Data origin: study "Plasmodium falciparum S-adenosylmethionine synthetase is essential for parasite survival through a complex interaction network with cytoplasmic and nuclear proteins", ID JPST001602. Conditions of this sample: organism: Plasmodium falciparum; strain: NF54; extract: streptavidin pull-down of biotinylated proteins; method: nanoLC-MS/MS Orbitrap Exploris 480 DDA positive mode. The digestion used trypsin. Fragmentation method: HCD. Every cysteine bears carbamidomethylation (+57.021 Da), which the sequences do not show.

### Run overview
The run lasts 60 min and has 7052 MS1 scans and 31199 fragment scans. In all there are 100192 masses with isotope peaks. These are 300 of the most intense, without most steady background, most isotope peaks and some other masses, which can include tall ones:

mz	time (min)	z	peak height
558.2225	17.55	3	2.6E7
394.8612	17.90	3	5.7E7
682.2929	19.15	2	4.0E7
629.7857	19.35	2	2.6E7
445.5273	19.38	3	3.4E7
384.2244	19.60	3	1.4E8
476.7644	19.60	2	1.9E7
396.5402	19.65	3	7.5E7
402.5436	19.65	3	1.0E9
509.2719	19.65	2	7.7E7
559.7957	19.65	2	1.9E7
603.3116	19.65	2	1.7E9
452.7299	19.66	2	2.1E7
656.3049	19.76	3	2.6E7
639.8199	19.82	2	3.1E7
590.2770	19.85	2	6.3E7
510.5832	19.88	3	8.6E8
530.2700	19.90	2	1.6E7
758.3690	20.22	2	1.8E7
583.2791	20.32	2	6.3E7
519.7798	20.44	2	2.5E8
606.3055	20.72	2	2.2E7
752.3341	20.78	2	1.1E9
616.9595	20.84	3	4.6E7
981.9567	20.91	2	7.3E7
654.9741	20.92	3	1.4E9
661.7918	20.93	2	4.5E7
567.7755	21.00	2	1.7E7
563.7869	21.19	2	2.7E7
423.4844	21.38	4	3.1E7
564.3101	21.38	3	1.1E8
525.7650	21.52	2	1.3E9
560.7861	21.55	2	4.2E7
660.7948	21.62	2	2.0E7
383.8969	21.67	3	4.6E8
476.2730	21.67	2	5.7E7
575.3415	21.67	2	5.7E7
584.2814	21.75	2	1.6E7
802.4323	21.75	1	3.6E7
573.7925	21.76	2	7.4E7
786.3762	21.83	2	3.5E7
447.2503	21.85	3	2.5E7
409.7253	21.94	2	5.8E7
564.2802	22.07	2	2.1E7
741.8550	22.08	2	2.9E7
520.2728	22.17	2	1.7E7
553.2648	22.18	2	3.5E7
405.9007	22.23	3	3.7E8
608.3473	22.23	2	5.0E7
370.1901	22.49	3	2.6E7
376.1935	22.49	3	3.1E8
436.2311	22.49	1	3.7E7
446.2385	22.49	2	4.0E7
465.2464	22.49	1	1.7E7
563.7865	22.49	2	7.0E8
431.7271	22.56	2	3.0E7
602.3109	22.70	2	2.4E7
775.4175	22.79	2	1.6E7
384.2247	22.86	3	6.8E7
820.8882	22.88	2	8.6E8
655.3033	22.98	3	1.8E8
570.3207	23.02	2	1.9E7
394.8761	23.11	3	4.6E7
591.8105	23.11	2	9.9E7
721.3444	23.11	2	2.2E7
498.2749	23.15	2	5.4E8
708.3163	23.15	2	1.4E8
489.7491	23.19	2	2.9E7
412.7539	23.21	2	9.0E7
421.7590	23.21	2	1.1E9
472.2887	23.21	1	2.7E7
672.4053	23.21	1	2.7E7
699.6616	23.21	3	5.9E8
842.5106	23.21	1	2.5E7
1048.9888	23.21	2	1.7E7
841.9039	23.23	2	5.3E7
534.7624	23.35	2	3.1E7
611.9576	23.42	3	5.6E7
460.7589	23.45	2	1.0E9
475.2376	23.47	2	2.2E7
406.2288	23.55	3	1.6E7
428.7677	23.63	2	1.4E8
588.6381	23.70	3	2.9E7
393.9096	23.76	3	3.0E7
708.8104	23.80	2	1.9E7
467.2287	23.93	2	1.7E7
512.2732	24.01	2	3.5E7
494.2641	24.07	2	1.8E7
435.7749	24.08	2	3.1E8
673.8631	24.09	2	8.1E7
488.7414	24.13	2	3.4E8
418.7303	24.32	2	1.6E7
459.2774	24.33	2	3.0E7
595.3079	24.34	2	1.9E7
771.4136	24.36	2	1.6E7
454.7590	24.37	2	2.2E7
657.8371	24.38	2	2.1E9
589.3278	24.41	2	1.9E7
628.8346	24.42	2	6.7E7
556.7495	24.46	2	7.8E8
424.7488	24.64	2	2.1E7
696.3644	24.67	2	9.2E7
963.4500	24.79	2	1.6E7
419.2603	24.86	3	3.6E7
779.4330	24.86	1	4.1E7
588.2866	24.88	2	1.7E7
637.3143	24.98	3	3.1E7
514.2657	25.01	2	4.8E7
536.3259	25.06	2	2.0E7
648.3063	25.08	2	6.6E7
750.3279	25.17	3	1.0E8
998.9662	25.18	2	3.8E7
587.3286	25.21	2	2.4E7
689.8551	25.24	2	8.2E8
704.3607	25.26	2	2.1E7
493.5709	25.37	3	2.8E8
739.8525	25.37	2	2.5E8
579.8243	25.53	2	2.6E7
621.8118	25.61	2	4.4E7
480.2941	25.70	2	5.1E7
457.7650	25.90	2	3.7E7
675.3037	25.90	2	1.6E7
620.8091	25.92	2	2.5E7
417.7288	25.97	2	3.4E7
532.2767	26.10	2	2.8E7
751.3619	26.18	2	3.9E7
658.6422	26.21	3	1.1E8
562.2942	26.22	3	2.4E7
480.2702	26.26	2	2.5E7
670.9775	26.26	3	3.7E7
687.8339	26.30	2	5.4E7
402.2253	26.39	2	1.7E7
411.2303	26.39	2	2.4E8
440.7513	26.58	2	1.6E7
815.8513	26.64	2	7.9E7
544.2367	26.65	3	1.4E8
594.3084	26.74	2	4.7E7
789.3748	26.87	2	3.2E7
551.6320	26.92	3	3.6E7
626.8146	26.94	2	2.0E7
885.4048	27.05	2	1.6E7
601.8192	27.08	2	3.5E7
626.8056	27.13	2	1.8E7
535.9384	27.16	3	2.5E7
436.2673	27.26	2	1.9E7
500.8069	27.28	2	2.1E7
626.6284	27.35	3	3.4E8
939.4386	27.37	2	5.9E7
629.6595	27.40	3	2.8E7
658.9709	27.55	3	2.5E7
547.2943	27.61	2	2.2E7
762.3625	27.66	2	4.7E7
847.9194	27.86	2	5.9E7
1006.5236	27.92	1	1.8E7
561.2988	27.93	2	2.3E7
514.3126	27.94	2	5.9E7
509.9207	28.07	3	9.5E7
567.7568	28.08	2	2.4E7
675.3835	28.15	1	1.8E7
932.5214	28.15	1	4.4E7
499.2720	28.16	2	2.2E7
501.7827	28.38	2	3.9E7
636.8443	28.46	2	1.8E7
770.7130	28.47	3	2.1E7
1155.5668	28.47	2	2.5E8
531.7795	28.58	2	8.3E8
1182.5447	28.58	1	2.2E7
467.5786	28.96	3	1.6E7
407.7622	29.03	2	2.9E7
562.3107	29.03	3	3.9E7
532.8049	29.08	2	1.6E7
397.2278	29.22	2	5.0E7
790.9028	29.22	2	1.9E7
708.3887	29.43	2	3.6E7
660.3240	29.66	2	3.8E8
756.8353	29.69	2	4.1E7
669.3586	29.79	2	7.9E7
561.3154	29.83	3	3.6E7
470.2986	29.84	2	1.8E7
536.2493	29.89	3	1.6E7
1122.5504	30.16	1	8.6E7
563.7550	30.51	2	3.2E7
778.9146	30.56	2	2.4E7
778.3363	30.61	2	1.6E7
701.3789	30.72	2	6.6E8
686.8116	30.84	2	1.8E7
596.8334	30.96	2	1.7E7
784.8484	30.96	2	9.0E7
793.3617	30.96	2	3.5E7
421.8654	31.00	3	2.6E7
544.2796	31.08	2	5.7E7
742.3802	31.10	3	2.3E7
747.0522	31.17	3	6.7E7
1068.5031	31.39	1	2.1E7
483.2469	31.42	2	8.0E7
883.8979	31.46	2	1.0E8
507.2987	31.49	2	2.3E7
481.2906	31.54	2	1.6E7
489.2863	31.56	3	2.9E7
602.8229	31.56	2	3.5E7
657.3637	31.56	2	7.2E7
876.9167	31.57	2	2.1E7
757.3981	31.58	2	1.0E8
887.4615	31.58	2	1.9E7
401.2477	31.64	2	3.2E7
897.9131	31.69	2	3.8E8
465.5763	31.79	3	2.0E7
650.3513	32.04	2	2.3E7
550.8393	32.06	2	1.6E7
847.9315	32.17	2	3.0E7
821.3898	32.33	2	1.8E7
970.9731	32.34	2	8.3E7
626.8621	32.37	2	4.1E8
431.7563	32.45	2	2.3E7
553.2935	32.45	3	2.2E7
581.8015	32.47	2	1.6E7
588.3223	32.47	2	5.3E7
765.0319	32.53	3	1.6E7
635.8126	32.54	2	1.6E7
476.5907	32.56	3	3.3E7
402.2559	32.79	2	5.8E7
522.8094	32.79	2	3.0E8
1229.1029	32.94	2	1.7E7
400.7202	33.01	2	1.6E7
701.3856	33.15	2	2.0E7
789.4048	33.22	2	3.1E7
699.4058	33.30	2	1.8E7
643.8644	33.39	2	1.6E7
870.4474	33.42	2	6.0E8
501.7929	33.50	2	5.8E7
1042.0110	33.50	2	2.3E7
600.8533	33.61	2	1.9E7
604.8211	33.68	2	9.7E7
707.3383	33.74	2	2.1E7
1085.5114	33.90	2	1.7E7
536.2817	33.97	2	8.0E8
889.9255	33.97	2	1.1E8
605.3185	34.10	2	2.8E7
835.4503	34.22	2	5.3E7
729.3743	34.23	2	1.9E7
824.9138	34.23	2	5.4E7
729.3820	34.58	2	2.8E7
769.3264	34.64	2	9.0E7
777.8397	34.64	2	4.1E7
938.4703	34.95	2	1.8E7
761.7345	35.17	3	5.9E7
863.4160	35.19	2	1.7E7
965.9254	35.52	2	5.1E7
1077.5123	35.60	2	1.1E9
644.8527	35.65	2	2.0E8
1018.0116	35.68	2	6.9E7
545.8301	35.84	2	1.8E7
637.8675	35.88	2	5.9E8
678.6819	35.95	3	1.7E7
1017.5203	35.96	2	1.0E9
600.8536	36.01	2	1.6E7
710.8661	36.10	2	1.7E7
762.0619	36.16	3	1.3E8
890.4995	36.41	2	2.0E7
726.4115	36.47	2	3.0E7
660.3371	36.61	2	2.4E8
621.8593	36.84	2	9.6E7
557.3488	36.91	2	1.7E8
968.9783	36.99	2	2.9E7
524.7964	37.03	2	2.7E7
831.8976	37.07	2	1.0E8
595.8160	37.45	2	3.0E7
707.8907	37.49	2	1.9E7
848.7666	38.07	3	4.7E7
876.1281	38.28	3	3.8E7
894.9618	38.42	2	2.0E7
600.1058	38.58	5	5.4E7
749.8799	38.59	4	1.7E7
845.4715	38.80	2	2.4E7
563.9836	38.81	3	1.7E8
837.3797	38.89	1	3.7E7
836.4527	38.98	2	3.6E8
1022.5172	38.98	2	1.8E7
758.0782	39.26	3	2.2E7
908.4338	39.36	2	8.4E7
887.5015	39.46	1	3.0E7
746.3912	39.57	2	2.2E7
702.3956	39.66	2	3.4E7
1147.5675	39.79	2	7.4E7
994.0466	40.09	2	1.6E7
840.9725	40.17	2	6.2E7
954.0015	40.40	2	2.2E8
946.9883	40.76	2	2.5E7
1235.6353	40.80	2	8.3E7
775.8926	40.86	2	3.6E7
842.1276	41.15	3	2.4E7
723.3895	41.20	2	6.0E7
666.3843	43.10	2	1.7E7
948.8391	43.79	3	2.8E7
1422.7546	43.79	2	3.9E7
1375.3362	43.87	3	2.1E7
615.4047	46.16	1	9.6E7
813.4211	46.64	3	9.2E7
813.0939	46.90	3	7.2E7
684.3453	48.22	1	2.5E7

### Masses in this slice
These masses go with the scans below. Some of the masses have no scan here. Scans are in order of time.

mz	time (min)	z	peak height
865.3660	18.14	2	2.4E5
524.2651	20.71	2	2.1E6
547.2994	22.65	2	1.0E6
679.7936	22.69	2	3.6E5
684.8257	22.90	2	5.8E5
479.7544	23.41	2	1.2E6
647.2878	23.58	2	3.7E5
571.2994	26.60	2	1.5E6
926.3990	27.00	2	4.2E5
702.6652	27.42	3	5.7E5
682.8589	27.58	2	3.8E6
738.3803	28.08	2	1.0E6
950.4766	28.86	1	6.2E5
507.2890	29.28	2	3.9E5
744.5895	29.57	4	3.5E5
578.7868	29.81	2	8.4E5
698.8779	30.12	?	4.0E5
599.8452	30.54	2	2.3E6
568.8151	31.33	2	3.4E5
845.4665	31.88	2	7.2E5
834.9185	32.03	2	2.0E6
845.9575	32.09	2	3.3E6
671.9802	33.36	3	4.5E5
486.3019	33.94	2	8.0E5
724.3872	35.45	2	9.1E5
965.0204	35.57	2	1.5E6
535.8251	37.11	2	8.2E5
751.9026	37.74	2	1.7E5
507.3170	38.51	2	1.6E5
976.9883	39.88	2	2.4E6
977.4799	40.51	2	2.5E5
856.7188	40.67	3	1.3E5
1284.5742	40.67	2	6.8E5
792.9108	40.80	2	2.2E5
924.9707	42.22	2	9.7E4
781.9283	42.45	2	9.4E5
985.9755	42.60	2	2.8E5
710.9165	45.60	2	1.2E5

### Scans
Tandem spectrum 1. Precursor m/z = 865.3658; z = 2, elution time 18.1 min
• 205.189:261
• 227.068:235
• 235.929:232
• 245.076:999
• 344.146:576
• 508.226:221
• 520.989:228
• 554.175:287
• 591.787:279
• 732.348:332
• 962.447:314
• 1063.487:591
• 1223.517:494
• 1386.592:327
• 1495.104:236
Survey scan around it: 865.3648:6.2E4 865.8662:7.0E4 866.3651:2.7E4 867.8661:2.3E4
Ions assigned:
  732.348 y(6)+
  962.447 y(8)+ +TE
  1063.487 y(9)+ +T
  1223.517 y(10)+ +C
  1386.592 y(11)+ +Y
  245.076 b(2)+ +ED
  344.146 b(3)+ +V
  227.068 b(2)-H2O+
Best hit: EDVYCTTENNEVEK
Assignment confidence: probable

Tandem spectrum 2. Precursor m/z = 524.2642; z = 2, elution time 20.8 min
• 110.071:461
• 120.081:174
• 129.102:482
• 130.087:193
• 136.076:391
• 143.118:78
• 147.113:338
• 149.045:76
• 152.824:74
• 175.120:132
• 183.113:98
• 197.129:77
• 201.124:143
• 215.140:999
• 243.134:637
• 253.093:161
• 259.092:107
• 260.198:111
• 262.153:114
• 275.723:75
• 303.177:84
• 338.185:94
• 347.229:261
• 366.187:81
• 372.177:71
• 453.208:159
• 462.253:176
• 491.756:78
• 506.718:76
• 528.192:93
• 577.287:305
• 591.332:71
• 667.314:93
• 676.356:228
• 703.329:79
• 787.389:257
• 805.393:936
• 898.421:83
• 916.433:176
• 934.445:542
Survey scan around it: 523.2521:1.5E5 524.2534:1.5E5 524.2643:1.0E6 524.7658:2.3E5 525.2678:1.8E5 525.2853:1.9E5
Ions assigned:
  147.113 y(1)+ +K
  260.198 y(2)+ +L
  347.229 y(3)+ +S
  462.253 y(4)+ +D
  577.287 y(5)+ +D
  676.356 y(6)+ +V
  805.393 y(7)+ +E
  934.445 y(8)+ +E
  243.134 b(2)+ +LE
  372.177 b(3)+ +E
  129.102 y(1)-H2O+
  130.087 y(1)-NH3+
  787.389 y(7)-H2O+
  916.433 y(8)-H2O+
  215.140 a(2)+
  183.113 int. SL-H2O
  201.124 int. SL
  259.092 int. EE
Best hit: LEEVDDSLK
Assignment confidence: secure

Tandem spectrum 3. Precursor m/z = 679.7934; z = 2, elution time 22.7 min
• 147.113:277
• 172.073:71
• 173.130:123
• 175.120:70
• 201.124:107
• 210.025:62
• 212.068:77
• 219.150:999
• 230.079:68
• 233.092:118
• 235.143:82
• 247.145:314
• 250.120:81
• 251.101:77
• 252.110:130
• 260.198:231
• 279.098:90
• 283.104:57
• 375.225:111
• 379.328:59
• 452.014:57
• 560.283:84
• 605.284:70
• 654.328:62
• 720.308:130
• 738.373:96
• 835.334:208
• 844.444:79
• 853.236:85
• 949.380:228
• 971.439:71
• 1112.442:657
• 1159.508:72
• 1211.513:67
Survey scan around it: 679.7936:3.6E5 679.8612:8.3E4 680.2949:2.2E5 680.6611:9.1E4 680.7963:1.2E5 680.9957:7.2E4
Ions assigned:
  147.113 y(1)+ +K
  260.198 y(2)+ +L
  375.225 y(3)+ +D
  605.284 y(5)+ +DD
  720.308 y(6)+ +D
  835.334 y(7)+ +D
  949.380 y(8)+ +N
  1112.442 y(9)+ +Y
  1211.513 y(10)+ +V
  247.145 b(2)+ +FV
  219.150 a(2)+
  230.079 int. ND
Best hit: FVYNDDDDDLK
Assignment confidence: secure

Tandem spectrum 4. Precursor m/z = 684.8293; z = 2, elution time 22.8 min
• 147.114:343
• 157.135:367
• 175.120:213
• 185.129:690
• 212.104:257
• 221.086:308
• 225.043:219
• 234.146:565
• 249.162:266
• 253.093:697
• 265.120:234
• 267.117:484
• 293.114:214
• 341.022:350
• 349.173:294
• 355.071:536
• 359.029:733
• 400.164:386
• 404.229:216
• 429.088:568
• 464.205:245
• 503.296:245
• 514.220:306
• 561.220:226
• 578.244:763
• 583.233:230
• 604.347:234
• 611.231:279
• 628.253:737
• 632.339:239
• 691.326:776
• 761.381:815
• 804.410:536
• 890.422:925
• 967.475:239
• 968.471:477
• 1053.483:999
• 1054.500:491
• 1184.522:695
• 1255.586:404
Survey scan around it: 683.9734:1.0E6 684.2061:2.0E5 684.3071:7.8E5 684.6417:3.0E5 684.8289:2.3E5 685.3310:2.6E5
Ions assigned:
  175.120 y(1)+ +R
  404.229 y(3)+ +QT
  503.296 y(4)+ +V
  632.339 y(5)+ +E
  761.381 y(6)+ +E
  890.422 y(7)+ +E
  1053.483 y(8)+ +Y
  1184.522 y(9)+ +M
  1255.586 y(10)+ +A
  185.129 b(2)+ +IA
  157.135 a(2)+
Best hit: IAMYEEEVQTR
Assignment confidence: secure

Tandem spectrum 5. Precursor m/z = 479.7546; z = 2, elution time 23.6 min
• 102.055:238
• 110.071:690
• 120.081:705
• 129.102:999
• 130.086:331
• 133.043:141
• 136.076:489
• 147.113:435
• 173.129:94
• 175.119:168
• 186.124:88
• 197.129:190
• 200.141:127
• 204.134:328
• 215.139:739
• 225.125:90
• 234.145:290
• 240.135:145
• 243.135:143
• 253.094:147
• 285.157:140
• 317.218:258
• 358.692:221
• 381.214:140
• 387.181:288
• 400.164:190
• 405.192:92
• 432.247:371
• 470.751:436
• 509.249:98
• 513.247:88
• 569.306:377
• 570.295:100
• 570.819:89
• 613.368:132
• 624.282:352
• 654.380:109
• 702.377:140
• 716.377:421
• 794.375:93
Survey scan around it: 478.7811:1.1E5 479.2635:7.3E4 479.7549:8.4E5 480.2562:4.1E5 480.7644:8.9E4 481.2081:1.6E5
Ions assigned:
  147.113 y(1)+ +K
  204.134 y(2)+ +G
  317.218 y(3)+ +L
  432.247 y(4)+ +D
  569.306 y(5)+ +H
  285.157 y(5)++
  716.377 y(6)+ +F
  358.692 y(6)++
  243.135 b(2)+ +EL
  129.102 y(1)-H2O+
  130.086 y(1)-NH3+
  186.124 y(2)-H2O+
  225.125 b(2)-H2O+
  509.249 b(4)-H2O+
  624.282 b(5)-H2O+
  102.055 a(1)+
  215.139 a(2)+
  470.751 precursor-H2O++
  253.094 int. HD
  400.164 int. FHD
  513.247 int. LFHD
  110.071 imm(H)
  120.081 imm(F)
Best hit: ELFHDLGK
Assignment confidence: secure

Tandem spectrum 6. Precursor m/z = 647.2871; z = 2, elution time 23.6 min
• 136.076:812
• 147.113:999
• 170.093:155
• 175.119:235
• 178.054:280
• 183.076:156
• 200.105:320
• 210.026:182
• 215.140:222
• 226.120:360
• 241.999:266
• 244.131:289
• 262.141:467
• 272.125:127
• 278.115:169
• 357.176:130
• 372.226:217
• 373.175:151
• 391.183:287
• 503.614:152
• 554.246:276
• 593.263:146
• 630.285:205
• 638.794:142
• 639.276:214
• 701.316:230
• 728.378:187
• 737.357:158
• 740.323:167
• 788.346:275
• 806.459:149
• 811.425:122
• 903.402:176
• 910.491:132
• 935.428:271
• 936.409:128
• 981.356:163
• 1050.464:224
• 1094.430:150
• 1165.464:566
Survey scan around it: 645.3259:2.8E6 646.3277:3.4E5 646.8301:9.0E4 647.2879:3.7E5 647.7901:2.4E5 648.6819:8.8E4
Ions assigned:
  147.113 y(1)+ +K
  262.141 y(2)+ +D
  391.183 y(3)+ +E
  554.246 y(4)+ +Y
  701.316 y(5)+ +F
  788.346 y(6)+ +S
  935.428 y(7)+ +F
  1165.464 y(9)+ +DD
  244.131 b(2)+ +KD
  593.263 b(5)+ +DFS
  740.323 b(6)+ +F
  903.402 b(7)+ +Y
  373.175 y(3)-H2O+
  226.120 b(2)-H2O+
  136.076 imm(Y)
Best hit: KDDFSFYEDK
Assignment confidence: secure

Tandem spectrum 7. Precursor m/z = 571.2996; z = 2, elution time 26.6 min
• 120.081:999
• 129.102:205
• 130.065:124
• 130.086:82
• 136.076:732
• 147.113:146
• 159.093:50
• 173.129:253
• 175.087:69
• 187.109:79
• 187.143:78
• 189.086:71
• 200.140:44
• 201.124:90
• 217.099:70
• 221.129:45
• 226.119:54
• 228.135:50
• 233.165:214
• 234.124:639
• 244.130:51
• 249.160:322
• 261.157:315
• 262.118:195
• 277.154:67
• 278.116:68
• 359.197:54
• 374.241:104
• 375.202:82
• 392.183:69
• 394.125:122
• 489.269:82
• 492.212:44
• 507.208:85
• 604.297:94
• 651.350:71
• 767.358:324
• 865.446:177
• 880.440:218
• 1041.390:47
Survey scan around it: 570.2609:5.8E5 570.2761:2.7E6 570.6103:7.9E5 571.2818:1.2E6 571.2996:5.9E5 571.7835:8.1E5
Ions assigned:
  147.113 y(1)+ +K
  261.157 y(2)+ +N
  374.241 y(3)+ +I
  651.350 y(5)+ +YN
  865.446 y(7)+ +DV
  277.154 b(2)+ +YL
  392.183 b(3)+ +D
  129.102 y(1)-H2O+
  130.086 y(1)-NH3+
  244.130 y(2)-NH3+
  249.160 a(2)+
  492.212 int. DVYN
  136.076 imm(Y)
Best hit: YLDVYNINK
Assignment confidence: secure
Likely also present: NFIYDDINK [z=2] - b(2)+ 262.118, b(3)+ 375.202, y(4)+ 489.269, y(5)+ 604.297, y(6)+ 767.358, y(7)+ 880.440

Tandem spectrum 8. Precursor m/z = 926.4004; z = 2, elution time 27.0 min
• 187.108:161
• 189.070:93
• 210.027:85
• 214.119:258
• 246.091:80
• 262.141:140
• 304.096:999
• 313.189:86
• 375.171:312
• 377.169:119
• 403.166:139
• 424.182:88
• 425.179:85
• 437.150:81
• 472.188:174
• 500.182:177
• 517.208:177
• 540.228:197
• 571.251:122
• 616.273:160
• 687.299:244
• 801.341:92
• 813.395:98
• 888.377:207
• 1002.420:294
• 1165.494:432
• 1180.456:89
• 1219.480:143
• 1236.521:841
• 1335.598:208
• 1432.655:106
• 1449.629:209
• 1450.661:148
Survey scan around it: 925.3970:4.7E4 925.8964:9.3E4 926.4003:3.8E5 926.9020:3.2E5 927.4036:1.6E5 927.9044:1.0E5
Ions assigned:
  262.141 y(2)+ +DK
  377.169 y(3)+ +D
  540.228 y(4)+ +Y
  687.299 y(5)+ +F
  801.341 y(6)+ +N
  888.377 y(7)+ +S
  1002.420 y(8)+ +N
  1236.521 y(10)+ +AY
  1335.598 y(11)+ +V
  1449.629 y(12)+ +N
  189.070 b(2)+ +MG
  304.096 b(3)+ +D
  403.166 b(4)+ +V
  517.208 b(5)+ +N
  616.273 b(6)+ +V
  1165.494 b(11)+
  1219.480 y(10)-NH3+
  500.182 b(5)-NH3+
  375.171 a(4)+
  214.119 int. VN
  313.189 int. VNV
Best hit: MGDVNVAYNSNFYDDK
Assignment confidence: secure

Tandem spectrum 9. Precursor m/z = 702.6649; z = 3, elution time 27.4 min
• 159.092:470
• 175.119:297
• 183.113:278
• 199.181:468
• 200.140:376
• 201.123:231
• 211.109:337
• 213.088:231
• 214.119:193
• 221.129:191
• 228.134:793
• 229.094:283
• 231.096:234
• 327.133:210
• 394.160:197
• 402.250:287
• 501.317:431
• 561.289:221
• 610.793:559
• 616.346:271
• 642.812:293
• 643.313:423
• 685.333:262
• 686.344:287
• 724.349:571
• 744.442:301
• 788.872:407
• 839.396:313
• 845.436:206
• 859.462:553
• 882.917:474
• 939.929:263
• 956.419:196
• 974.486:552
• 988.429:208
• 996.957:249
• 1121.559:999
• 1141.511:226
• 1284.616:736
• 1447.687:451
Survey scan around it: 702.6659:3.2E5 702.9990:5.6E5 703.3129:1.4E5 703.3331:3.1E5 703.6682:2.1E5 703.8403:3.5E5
Ions assigned:
  175.119 y(1)+ +R
  402.250 y(3)+ +LN
  501.317 y(4)+ +V
  616.346 y(5)+ +D
  744.442 y(6)+ +K
  859.462 y(7)+ +D
  974.486 y(8)+ +D
  1121.559 y(9)+ +F
  561.289 y(9)++
  1284.616 y(10)+ +Y
  642.812 y(10)++
  1447.687 y(11)+ +Y
  724.349 y(11)++
  788.872 y(12)++ +E
  839.396 y(13)++ +T
  882.917 y(14)++ +S
  939.929 y(15)++ +N
  996.957 y(16)++ +N
  228.134 b(2)+ +IN
  988.429 y(16)-NH3++
  211.109 b(2)-NH3+
  200.140 a(2)+
  213.088 int. TE-H2O
  229.094 int. NN
  231.096 int. TE
  327.133 int. YY
  394.160 int. TEY
  643.313 y(10)++ iso1
Best hit: INNSTEYYFDDKDVLNR
Assignment confidence: secure

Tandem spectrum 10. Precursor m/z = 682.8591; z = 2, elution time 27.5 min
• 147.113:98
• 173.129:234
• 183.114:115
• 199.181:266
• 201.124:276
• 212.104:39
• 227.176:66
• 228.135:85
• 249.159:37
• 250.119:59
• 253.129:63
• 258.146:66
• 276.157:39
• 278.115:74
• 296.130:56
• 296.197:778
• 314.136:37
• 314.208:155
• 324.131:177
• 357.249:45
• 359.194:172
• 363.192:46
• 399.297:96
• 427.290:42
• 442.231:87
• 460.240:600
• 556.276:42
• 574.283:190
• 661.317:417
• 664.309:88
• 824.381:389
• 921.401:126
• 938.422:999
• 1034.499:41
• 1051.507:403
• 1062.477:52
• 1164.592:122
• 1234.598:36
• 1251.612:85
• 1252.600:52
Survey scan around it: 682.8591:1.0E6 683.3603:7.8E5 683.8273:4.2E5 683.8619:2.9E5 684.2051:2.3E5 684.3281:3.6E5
Ions assigned:
  147.113 y(1)+ +K
  276.157 y(2)+ +E
  363.192 y(3)+ +S
  460.240 y(4)+ +P
  574.283 y(5)+ +N
  661.317 y(6)+ +S
  824.381 y(7)+ +Y
  938.422 y(8)+ +N
  1051.507 y(9)+ +I
  1164.592 y(10)+ +L
  1251.612 y(11)+ +S
  201.124 b(2)+ +LS
  314.208 b(3)+ +L
  427.290 b(4)+ +I
  258.146 y(2)-H2O+
  442.231 y(4)-H2O+
  556.276 y(5)-H2O+
  921.401 y(8)-NH3+
  1234.598 y(11)-NH3+
  183.114 b(2)-H2O+
  296.197 b(3)-H2O+
  173.129 a(2)+
  399.297 a(4)+
  199.181 int. LI-CO
  212.104 int. NP
  227.176 int. LI
  228.135 int. IN
  250.119 int. NY-CO
  278.115 int. NY
  314.136 int. PSE
Best hit: LSLINYSNPSEK
Assignment confidence: secure

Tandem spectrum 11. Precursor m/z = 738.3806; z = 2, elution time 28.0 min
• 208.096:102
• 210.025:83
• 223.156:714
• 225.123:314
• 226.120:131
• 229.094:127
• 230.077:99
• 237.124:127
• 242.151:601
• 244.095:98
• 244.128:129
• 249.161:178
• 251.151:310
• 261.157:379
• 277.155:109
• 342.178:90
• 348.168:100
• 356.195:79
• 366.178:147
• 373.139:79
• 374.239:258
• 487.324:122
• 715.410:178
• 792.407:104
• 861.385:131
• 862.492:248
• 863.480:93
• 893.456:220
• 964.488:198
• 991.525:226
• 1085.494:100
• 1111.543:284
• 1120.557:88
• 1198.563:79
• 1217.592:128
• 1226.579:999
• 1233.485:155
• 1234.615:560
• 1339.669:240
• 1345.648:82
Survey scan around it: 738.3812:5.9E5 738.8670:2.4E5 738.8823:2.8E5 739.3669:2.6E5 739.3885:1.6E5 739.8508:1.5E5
Ions assigned:
  261.157 y(2)+ +NK
  374.239 y(3)+ +L
  487.324 y(4)+ +I
  715.410 y(6)+ +NN
  862.492 y(7)+ +F
  991.525 y(8)+ +E
  1120.557 y(9)+ +E
  1234.615 y(10)+ +N
  242.151 b(2)+ +LQ
  356.195 b(3)+ +N
  244.128 y(2)-NH3+
  1217.592 y(10)-NH3+
  1345.648 y(11)-NH3+
  225.123 b(2)-NH3+
  1085.494 b(9)-NH3+
  1198.563 b(10)-NH3+
  229.094 int. NN
  244.095 int. NE
  342.178 int. NNI
  373.139 int. NEE
Best hit: LQNEEFNNILNK
Assignment confidence: secure

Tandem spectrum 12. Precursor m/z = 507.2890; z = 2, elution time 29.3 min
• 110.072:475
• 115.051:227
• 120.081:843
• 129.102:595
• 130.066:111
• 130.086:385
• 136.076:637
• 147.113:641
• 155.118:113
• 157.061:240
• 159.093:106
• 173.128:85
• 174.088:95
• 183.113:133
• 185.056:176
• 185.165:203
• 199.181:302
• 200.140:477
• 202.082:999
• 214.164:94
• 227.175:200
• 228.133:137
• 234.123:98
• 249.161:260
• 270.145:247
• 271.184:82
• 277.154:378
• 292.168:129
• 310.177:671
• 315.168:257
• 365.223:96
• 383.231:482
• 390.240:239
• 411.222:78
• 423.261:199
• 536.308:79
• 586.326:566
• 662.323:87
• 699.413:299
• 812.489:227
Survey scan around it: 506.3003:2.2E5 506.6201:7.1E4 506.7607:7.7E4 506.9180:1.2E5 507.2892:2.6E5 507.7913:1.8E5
Ions assigned:
  147.113 y(1)+ +K
  310.177 y(2)+ +Y
  423.261 y(3)+ +L
  586.326 y(4)+ +Y
  699.413 y(5)+ +I
  812.489 y(6)+ +L
  202.082 b(2)+ +SN
  315.168 b(3)+ +L
  129.102 y(1)-H2O+
  130.086 y(1)-NH3+
  292.168 y(2)-H2O+
  185.056 b(2)-NH3+
  411.222 b(4)-NH3+
  174.088 a(2)+
  199.181 int. LI-CO
  200.140 int. NL-CO
  227.175 int. LI
  228.133 int. NL
  249.161 int. IY-CO
  277.154 int. IY
  390.240 int. LIY
  136.076 imm(Y)
Best hit: SNLIYLYK
Assignment confidence: favoured
Could also be: SNIIYIYK (outside chance)
These differ only by I and L, which have the same mass.

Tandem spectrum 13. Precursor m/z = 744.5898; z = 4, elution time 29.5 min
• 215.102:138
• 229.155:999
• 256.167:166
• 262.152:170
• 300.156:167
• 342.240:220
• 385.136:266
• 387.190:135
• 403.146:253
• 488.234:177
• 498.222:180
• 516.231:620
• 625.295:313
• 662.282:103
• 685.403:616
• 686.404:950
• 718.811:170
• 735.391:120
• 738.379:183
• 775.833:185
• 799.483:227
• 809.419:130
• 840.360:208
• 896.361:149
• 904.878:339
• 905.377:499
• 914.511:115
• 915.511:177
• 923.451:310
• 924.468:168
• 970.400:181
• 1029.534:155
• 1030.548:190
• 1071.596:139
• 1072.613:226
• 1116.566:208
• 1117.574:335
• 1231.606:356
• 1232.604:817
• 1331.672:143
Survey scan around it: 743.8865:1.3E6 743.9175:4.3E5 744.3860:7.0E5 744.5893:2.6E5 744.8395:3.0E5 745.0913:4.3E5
Ions assigned:
  625.295 y(5)+
  738.379 y(6)+ +I
  809.419 y(7)+ +A
  923.451 y(8)+ +N
  718.811 b(13)++
  775.833 b(14)++ +N
  840.360 b(15)++ +E
  904.878 b(16)++ +E
  970.400 b(17)++ +M
  896.361 b(16)-NH3++
  905.377 b(16)++ iso1
Best hit: NIHEGGDVHTDFNNEEMINAISNYNK
Assignment confidence: probable

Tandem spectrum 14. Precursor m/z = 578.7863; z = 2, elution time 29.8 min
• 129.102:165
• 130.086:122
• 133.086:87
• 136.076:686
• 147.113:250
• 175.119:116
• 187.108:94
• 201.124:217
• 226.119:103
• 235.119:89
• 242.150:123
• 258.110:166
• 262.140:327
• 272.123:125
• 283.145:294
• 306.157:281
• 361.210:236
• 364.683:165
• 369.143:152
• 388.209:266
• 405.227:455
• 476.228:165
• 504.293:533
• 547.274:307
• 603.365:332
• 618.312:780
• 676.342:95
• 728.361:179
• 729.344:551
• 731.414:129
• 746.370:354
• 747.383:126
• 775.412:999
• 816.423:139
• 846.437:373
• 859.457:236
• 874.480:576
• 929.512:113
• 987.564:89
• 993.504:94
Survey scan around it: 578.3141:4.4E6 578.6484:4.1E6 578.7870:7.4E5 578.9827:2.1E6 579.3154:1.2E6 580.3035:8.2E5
Ions assigned:
  175.119 y(1)+ +R
  618.312 y(5)+
  731.414 y(6)+ +L
  846.437 y(7)+ +D
  993.504 y(8)+ +F
  283.145 a(2)+
  136.076 imm(Y)
Best hit: YFDLSIENR
Assignment confidence: secure

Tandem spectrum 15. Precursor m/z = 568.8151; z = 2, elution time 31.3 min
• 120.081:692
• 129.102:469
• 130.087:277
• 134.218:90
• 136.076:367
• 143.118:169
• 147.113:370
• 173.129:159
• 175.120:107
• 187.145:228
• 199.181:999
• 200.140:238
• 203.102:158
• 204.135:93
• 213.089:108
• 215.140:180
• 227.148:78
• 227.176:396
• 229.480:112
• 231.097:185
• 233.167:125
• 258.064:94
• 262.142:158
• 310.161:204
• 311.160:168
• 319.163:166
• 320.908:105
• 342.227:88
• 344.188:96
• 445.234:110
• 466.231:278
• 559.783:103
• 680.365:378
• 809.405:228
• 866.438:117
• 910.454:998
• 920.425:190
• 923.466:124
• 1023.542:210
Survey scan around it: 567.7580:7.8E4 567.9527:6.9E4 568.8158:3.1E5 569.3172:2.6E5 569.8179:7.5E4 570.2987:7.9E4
Ions assigned:
  147.113 y(1)+ +K
  262.142 y(2)+ +D
  319.163 y(3)+ +G
  466.231 y(4)+ +F
  680.365 y(6)+ +IT
  809.405 y(7)+ +E
  910.454 y(8)+ +T
  1023.542 y(9)+ +L
  227.176 b(2)+ +LL
  129.102 y(1)-H2O+
  130.087 y(1)-NH3+
  199.181 a(2)+
  187.145 int. LT-CO
  203.102 int. TE-CO
  213.089 int. TE-H2O
  215.140 int. LT
  231.097 int. TE
  445.234 int. TEIT
  120.081 imm(F)
Best hit: LLTEITFGDK
Assignment confidence: secure

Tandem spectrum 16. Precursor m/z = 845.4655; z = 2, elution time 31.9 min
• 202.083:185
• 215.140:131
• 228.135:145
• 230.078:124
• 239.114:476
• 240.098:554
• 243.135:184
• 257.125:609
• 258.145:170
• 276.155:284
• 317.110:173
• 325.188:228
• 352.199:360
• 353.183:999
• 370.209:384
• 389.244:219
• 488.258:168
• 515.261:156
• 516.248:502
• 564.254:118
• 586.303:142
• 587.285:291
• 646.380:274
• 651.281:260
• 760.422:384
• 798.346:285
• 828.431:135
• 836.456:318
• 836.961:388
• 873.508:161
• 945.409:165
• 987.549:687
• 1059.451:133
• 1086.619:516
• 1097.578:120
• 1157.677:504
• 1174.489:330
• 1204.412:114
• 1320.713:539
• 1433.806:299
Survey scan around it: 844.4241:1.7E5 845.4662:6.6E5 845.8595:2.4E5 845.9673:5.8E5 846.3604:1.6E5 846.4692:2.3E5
Ions assigned:
  276.155 y(2)+ +EK
  389.244 y(3)+ +I
  646.380 y(6)+ +GSI
  760.422 y(7)+ +N
  873.508 y(8)+ +L
  987.549 y(9)+ +N
  1086.619 y(10)+ +V
  1320.713 y(12)+ +YA
  1433.806 y(13)+ +L
  257.125 b(2)+ +QQ
  370.209 b(3)+ +L
  258.145 y(2)-H2O+
  239.114 b(2)-H2O+
  240.098 b(2)-NH3+
  352.199 b(3)-H2O+
  353.183 b(3)-NH3+
  515.261 b(4)-H2O+
  516.248 b(4)-NH3+
  586.303 b(5)-H2O+
  587.285 b(5)-NH3+
  836.456 precursor-H2O++
  215.140 int. IE-CO
  228.135 int. NL
  243.135 int. IE
  836.961 precursor-H2O++ iso1
Best hit: QQLYAVNLNGSIIEK
Assignment confidence: secure
Likely also present: SNDSIDNFFSGNMDK [z=2] - b(2)+ 202.083, b(3)+ 317.110, y(6)+ 651.281, y(7)+ 798.346, y(10)+ 1174.489

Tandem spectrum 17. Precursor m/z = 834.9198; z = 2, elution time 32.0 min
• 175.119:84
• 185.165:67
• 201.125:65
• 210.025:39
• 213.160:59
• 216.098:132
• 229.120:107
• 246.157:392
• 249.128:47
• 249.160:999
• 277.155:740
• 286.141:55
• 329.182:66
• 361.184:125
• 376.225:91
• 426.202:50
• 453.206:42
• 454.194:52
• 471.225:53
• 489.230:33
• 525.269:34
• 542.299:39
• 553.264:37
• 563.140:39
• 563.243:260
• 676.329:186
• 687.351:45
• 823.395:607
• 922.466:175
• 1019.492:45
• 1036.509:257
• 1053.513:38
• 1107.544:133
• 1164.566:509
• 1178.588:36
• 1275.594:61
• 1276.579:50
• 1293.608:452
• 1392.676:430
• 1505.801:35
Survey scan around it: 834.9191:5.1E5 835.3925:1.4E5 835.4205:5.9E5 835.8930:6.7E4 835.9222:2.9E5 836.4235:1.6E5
Ions assigned:
  175.119 y(1)+ +R
  246.157 y(2)+ +A
  361.184 y(3)+ +D
  563.243 y(5)+ +SD
  676.329 y(6)+ +I
  823.395 y(7)+ +F
  922.466 y(8)+ +V
  1036.509 y(9)+ +N
  1107.544 y(10)+ +A
  1164.566 y(11)+ +G
  1293.608 y(12)+ +E
  1392.676 y(13)+ +V
  277.155 b(2)+ +YI
  376.225 b(3)+ +V
  1275.594 y(12)-H2O+
  1276.579 y(12)-NH3+
  249.160 a(2)+
  185.165 int. IV-CO
  201.125 int. IS
  213.160 int. IV
  229.120 int. VE
  286.141 int. VEG
Best hit: YIVEGANVFISDDAR
Assignment confidence: secure

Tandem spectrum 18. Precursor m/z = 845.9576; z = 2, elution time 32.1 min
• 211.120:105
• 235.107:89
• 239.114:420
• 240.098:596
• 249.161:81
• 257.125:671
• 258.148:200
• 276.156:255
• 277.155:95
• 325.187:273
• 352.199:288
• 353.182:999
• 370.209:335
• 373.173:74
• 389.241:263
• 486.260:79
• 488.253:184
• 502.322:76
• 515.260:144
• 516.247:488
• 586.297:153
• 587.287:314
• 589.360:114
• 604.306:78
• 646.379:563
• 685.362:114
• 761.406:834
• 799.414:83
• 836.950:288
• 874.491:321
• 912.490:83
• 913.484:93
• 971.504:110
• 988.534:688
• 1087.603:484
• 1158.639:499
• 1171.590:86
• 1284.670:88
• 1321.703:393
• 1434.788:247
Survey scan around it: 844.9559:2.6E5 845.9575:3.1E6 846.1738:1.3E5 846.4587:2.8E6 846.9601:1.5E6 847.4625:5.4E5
Compared with scan 16, the neutral mass is about 0.98 Da heavier. Recurring here: that scan's b(2)+, b(3)+, y(2)+, y(3)+ and y(6)+. Moved by the same mass: scan 16's y(7)+ to 761.406, y(8)+ to 874.491, y(9)+ to 988.534, y(10)+ to 1087.603, y(12)+ to 1321.703.
Ions assigned:
  276.156 y(2)+ +EK
  389.241 y(3)+ +I
  502.322 y(4)+ +I
  589.360 y(5)+ +S
  646.379 y(6)+ +G
  761.406 y(7)+ +N(deam)
  874.491 y(8)+ +L
  988.534 y(9)+ +N
  1087.603 y(10)+ +V
  1158.639 y(11)+ +A
  1321.703 y(12)+ +Y
  1434.788 y(13)+ +L
  257.125 b(2)+ +QQ
  370.209 b(3)+ +L
  604.306 b(5)+ +YA
  258.148 y(2)-H2O+
  971.504 y(9)-NH3+
  486.260 y(9)-NH3++
  239.114 b(2)-H2O+
  240.098 b(2)-NH3+
  352.199 b(3)-H2O+
  353.182 b(3)-NH3+
  515.260 b(4)-H2O+
  516.247 b(4)-NH3+
  586.297 b(5)-H2O+
  587.287 b(5)-NH3+
  685.362 b(6)-H2O+
  799.414 b(7)-H2O+
  912.490 b(8)-H2O+
  913.484 b(8)-NH3+
  1284.670 b(12)-H2O+
  836.950 precursor-H2O++
  235.107 int. YA
  249.161 int. LY-CO
  277.155 int. LY
  373.173 int. LN(deam)GS
Best hit: QQLYAVNLN(deam)GSIIEK
Assignment confidence: secure

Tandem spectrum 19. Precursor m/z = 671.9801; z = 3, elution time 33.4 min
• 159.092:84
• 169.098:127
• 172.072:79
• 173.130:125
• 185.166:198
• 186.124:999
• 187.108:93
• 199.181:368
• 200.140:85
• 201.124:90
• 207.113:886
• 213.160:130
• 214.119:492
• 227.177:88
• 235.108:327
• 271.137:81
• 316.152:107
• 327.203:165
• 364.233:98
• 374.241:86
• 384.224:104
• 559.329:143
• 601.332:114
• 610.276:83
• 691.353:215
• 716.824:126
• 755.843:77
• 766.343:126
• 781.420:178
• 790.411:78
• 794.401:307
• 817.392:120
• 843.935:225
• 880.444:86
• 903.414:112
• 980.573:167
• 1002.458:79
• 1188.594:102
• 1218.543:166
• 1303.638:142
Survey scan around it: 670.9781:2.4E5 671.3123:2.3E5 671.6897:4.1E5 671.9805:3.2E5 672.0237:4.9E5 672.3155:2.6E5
Ions assigned:
  766.343 y(7)+
  1218.543 y(11)+
  716.824 y(13)++ +DV
  235.108 b(2)+ +SF
  207.113 a(2)+
  316.152 int. SID
Best hit: SFFSIDVTDVHGDSISCK
Assignment confidence: probable

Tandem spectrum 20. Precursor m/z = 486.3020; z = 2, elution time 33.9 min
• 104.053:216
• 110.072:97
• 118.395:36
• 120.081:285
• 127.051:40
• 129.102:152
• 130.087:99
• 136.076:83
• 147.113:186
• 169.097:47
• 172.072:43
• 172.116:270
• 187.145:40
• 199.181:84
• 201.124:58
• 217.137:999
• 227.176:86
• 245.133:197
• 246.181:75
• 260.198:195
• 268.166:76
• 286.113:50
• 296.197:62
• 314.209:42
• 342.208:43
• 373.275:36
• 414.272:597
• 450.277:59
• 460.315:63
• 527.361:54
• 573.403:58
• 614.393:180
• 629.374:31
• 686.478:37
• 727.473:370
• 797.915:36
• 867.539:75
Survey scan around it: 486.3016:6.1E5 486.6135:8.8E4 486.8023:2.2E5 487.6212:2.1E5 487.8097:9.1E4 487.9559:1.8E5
Ions assigned:
  147.113 y(1)+ +K
  246.181 y(2)+ +V
  414.272 y(4)+ +PA
  527.361 y(5)+ +I
  614.393 y(6)+ +S
  727.473 y(7)+ +L
  245.133 b(2)+ +MI
  129.102 y(1)-H2O+
  130.087 y(1)-NH3+
  217.137 a(2)+
  169.097 int. PA
  199.181 int. IL-CO
  201.124 int. LS
  227.176 int. IL
  268.166 int. PAV
  296.197 int. ILS-H2O
  314.209 int. ILS
  104.053 imm(M)
Best hit: MILSIPAVK
Assignment confidence: secure

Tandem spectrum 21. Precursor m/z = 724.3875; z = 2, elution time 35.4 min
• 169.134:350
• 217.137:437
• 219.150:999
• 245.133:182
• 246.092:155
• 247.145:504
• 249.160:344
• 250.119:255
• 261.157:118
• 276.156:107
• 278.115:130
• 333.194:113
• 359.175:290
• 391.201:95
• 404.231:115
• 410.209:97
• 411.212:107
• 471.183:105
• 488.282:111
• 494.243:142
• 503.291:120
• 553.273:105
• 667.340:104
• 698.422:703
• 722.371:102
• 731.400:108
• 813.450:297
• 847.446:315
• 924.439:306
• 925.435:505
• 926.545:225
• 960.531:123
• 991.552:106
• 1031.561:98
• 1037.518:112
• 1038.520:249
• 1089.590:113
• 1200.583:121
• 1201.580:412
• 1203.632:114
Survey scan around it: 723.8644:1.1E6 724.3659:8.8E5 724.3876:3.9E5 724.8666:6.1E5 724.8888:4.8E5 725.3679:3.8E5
Ions assigned:
  488.282 y(4)+
  698.422 y(6)+ +PL
  813.450 y(7)+ +D
  926.545 y(8)+ +I
  1089.590 y(9)+ +Y
  1203.632 y(10)+ +N
  245.133 b(2)+ +LM
  359.175 b(3)+ +N
  217.137 a(2)+
  391.201 int. NYI
Best hit: LMNYIDPLNNIK
Assignment confidence: secure
Likely also present: FVYISDGLFEEK [z=2] - b(2)+ 247.145, y(2)+ 276.156, b(3)+ 410.209, y(6)+ 722.371, y(8)+ 924.439, y(9)+ 1037.518, y(10)+ 1200.583

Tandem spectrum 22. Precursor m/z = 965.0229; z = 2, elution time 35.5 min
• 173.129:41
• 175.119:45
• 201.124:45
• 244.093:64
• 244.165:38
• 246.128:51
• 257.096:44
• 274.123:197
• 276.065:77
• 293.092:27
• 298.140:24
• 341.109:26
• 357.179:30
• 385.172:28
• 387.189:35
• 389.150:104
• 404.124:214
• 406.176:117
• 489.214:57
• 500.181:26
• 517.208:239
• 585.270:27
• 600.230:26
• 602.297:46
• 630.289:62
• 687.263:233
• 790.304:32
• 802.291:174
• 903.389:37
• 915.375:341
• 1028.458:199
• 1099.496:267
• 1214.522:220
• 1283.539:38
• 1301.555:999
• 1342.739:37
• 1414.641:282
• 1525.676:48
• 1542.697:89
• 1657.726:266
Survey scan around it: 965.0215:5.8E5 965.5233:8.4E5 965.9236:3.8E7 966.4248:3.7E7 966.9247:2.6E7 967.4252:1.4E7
Ions assigned:
  244.165 y(2)+ +PK
  1342.739 y(12)+
  201.124 b(2)+ +TV
  173.129 a(2)+
Best hit: TVITGDPNLNIDYIGVPK
Assignment confidence: uncertain

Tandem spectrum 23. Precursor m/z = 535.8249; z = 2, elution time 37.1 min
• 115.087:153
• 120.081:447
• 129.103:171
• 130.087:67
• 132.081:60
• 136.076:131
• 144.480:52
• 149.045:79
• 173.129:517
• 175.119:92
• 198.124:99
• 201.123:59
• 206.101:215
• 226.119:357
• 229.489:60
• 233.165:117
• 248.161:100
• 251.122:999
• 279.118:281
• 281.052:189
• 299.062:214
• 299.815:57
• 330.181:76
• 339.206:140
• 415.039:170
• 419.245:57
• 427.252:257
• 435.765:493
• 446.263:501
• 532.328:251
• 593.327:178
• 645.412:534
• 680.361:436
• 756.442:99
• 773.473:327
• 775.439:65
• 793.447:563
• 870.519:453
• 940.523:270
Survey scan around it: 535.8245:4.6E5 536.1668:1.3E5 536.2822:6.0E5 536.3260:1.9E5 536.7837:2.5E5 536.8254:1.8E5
Ions assigned:
  175.119 y(1)+ +R
  419.245 y(3)+ +LM
  532.328 y(4)+ +I
  645.412 y(5)+ +L
  773.473 y(6)+ +Q
  870.519 y(7)+ +P
  435.765 y(7)++
  201.123 b(2)+ +SL
  756.442 y(6)-NH3+
  427.252 y(7)-NH3++
  173.129 a(2)+
Best hit: SLPQLILMR
Assignment confidence: secure
Likely also present: MFLSFPTTK [z=2] - y(2)+ 248.161, b(2)+ 279.118, y(4)+ 446.263, y(5)+ 593.327, y(6)+ 680.361, y(7)+ 793.447

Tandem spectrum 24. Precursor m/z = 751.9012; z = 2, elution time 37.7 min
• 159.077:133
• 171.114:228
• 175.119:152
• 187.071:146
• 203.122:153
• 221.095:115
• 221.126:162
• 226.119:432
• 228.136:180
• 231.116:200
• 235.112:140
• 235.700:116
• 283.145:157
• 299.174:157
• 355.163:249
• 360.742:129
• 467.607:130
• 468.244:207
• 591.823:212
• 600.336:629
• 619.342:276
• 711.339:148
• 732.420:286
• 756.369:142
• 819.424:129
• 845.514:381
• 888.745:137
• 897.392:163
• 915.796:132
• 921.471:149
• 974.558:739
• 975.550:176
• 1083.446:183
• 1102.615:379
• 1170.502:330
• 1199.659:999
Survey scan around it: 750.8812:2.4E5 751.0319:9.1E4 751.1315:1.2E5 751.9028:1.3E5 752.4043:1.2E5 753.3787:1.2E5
Ions assigned:
  175.119 y(1)+ +R
  619.342 y(5)+
  732.420 y(6)+ +L
  845.514 y(7)+ +I
  974.558 y(8)+ +E
  1102.615 y(9)+ +Q
  1199.659 y(10)+ +P
  600.336 y(10)++
  591.823 y(10)-NH3++
  226.119 int. PQ
  355.163 int. PQE
  468.244 int. PQEI
Best hit: ATMPQEILELTTR
Assignment confidence: secure

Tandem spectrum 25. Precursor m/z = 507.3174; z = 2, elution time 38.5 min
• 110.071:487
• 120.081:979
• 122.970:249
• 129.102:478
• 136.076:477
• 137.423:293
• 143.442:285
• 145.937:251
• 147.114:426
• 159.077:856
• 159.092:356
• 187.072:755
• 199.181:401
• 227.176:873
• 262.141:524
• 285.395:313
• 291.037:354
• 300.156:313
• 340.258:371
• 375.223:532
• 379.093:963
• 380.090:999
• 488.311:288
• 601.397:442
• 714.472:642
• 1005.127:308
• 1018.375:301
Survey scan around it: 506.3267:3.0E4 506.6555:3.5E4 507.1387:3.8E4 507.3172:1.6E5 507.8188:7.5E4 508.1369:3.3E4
Ions assigned:
  147.114 y(1)+ +K
  262.141 y(2)+ +D
  375.223 y(3)+ +L
  488.311 y(4)+ +I
  601.397 y(5)+ +I
  714.472 y(6)+ +L
  187.072 b(2)+ +DA
  300.156 b(3)+ +L
  129.102 y(1)-H2O+
  159.077 a(2)+
  340.258 int. LLI
Best hit: DALLIILDK
Assignment confidence: secure

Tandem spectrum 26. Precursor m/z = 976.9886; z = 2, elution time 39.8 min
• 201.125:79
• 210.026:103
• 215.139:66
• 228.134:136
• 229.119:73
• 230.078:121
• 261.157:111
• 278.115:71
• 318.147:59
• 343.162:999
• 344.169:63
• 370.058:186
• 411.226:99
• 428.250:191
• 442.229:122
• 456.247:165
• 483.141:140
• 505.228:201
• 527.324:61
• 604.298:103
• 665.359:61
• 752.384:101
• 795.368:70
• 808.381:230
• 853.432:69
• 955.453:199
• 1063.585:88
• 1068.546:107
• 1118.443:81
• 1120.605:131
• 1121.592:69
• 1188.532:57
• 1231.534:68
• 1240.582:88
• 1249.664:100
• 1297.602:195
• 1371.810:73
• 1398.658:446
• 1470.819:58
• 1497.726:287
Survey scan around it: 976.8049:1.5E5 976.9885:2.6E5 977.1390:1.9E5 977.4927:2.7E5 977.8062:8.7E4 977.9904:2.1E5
Ions assigned:
  261.157 y(2)+ +NK
  505.228 y(4)+ +DE
  604.298 y(5)+ +V
  808.381 y(7)+ +GF
  955.453 y(8)+ +F
  1068.546 y(9)+ +I
  1240.582 y(11)+ +GD
  1297.602 y(12)+ +G
  1398.658 y(13)+ +T
  1497.726 y(14)+ +V
  228.134 b(2)+ +LN
  343.162 b(3)+ +D
  456.247 b(4)+ +I
  752.384 b(8)-H2O+
  428.250 a(4)+
  201.125 int. VT
  229.119 int. DI
  230.078 int. ND
  442.229 int. NDIV
Best hit: LNDIVTGGDIFGFVDENK
Assignment confidence: secure
Likely also present: FSDEGTHESQISFTIEGPLTSFGLSNK [z=3] - y(6)+ 665.359, y(10)+ 1063.585, b(10)+ 1118.443, y(11)+ 1120.605, b(11)+ 1231.534

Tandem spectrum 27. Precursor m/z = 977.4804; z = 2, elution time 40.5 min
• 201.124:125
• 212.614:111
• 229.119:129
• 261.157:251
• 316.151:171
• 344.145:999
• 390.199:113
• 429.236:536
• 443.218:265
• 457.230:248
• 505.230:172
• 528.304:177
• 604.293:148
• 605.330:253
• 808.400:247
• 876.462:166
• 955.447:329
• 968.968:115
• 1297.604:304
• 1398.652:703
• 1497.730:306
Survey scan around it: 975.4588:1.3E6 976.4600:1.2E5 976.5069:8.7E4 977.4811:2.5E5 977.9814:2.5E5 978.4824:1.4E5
Against scan 26, this peptide measures about 0.98 Da heavier. Shared peaks include scan 26's y(2)+, y(4)+, y(5)+, y(8)+, y(12)+, y(13)+ and y(14)+. Shifted by that mass: scan 26's b(2)+ to 229.119, b(3)+ to 344.145, b(4)+ to 457.230.
Ions assigned:
  261.157 y(2)+ +NK
  390.199 y(3)+ +E
  505.230 y(4)+ +D
  604.293 y(5)+ +V
  955.447 y(8)+ +FGF
  1297.604 y(12)+
  1398.652 y(13)+ +T
  1497.730 y(14)+ +V
  229.119 b(2)+ +LN(deam)
  344.145 b(3)+ +D
  457.230 b(4)+ +I
  201.124 a(2)+
  316.151 a(3)+
  429.236 a(4)+
  968.968 precursor-NH3++
  443.218 int. N(deam)DIV
Best hit: LN(deam)DIVTGGDIFGFVDENK
Assignment confidence: probable

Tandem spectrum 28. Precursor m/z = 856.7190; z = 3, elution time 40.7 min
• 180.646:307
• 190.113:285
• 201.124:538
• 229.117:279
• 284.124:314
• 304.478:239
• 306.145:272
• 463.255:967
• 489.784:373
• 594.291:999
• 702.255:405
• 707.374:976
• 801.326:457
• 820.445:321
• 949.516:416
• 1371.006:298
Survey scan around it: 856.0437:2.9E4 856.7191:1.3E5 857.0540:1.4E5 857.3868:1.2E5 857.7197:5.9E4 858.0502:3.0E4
Ions assigned:
  463.255 y(4)+
  594.291 y(5)+ +M
  707.374 y(6)+ +I
  820.445 y(7)+ +L
  949.516 y(8)+ +E
  229.117 b(2)+ +DL
  702.255 b(6)+
  801.326 b(7)+ +V
  201.124 a(2)+
Best hit: DLDDENVGDVSMDDVELIMSQTK
Assignment confidence: probable

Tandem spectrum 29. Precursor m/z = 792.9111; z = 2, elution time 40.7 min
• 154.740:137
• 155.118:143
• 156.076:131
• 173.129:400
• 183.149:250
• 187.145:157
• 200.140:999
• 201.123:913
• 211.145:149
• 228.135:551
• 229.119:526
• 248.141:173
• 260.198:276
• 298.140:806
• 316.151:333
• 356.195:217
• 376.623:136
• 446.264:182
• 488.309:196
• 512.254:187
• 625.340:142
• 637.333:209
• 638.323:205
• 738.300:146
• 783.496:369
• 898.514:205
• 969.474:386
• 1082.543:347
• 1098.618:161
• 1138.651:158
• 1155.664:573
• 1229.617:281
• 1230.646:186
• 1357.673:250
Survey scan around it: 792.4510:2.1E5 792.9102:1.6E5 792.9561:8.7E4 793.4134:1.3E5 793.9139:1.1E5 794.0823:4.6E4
Ions assigned:
  512.254 y(4)+
  625.340 y(5)+ +L
  969.474 y(8)+ +NTE
  1082.543 y(9)+ +L
  1229.617 y(10)+ +F
  1357.673 y(11)+ +Q
  228.135 b(2)+ +NI
  356.195 b(3)+ +Q
  200.140 a(2)+
Best hit: NIQFLNTELFSMK
Assignment confidence: secure

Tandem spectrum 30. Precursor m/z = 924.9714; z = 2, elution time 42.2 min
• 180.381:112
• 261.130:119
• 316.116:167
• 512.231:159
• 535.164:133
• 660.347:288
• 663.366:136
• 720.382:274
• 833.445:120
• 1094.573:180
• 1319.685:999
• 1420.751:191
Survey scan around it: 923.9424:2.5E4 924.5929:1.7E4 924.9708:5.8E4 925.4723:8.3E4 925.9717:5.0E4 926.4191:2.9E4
Ions assigned:
  663.366 y(5)+
  720.382 y(6)+ +G
  1094.573 y(9)+ +NFL
  1319.685 y(11)+ +PQ
  660.347 y(11)++
  1420.751 y(12)+ +T
  316.116 b(3)+ +EEG
  512.231 b(5)-H2O+
Best hit: EEGITPQNFLGFLNNR
Assignment confidence: probable

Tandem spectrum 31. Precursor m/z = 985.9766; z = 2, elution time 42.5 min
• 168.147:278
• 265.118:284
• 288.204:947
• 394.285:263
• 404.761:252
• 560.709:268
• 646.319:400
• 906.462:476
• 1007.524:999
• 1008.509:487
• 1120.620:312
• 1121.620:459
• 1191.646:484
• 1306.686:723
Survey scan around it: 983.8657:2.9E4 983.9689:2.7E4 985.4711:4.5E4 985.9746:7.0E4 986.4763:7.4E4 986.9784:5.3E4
Ions assigned:
  288.204 y(2)+ +LR
  646.319 y(6)+
  906.462 y(8)+ +FI
  1007.524 y(9)+ +T
  1120.620 y(10)+ +L
  1191.646 y(11)+ +A
  1306.686 y(12)+ +D
  265.118 b(2)+ +YT
Best hit: YTDDGLDALTFIADGDLR
Assignment confidence: probable

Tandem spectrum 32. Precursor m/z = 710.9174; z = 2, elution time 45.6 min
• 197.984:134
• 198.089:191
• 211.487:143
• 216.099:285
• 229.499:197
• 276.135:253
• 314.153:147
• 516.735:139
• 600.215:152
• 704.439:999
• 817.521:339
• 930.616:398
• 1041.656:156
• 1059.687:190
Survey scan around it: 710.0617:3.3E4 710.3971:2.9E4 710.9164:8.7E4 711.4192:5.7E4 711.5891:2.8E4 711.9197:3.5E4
Ions assigned:
  704.439 y(6)+
  817.521 y(7)+ +I
  930.616 y(8)+ +L
  216.099 b(2)+ +NT
  198.089 b(2)-H2O+
  276.135 int. FQ
Best hit: NTFQLIPSFLLK
Assignment confidence: probable

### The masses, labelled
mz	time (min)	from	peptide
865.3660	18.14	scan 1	EDVYCTTENNEVEK
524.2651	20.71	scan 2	LEEVDDSLK
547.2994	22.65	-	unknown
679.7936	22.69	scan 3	FVYNDDDDDLK
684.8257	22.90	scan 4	IAMYEEEVQTR
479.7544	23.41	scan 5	ELFHDLGK
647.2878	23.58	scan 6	KDDFSFYEDK
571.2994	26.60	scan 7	YLDVYNINK
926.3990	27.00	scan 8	MGDVNVAYNSNFYDDK
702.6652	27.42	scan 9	INNSTEYYFDDKDVLNR
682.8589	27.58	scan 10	LSLINYSNPSEK
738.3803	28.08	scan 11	LQNEEFNNILNK
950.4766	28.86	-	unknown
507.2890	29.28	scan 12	SNLIYLYK (I or L uncertain)
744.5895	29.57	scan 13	NIHEGGDVHTDFNNEEMINAISNYNK
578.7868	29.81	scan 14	YFDLSIENR
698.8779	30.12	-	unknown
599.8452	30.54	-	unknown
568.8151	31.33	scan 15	LLTEITFGDK
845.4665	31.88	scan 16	QQLYAVNLNGSIIEK
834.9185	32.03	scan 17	YIVEGANVFISDDAR
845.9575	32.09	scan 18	QQLYAVNLN(deam)GSIIEK
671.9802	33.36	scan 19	SFFSIDVTDVHGDSISCK
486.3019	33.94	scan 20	MILSIPAVK
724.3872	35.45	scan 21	LMNYIDPLNNIK
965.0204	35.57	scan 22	TVITGDPNLNIDYIGVPK (uncertain)
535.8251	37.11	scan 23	SLPQLILMR
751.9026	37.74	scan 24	ATMPQEILELTTR
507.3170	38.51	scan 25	DALLIILDK
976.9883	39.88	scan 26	LNDIVTGGDIFGFVDENK
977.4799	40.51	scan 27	LN(deam)DIVTGGDIFGFVDENK
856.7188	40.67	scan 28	DLDDENVGDVSMDDVELIMSQTK
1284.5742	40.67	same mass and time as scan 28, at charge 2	DLDDENVGDVSMDDVELIMSQTK
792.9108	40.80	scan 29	NIQFLNTELFSMK
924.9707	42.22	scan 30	EEGITPQNFLGFLNNR
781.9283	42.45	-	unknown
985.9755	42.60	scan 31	YTDDGLDALTFIADGDLR
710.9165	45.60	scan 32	NTFQLIPSFLLK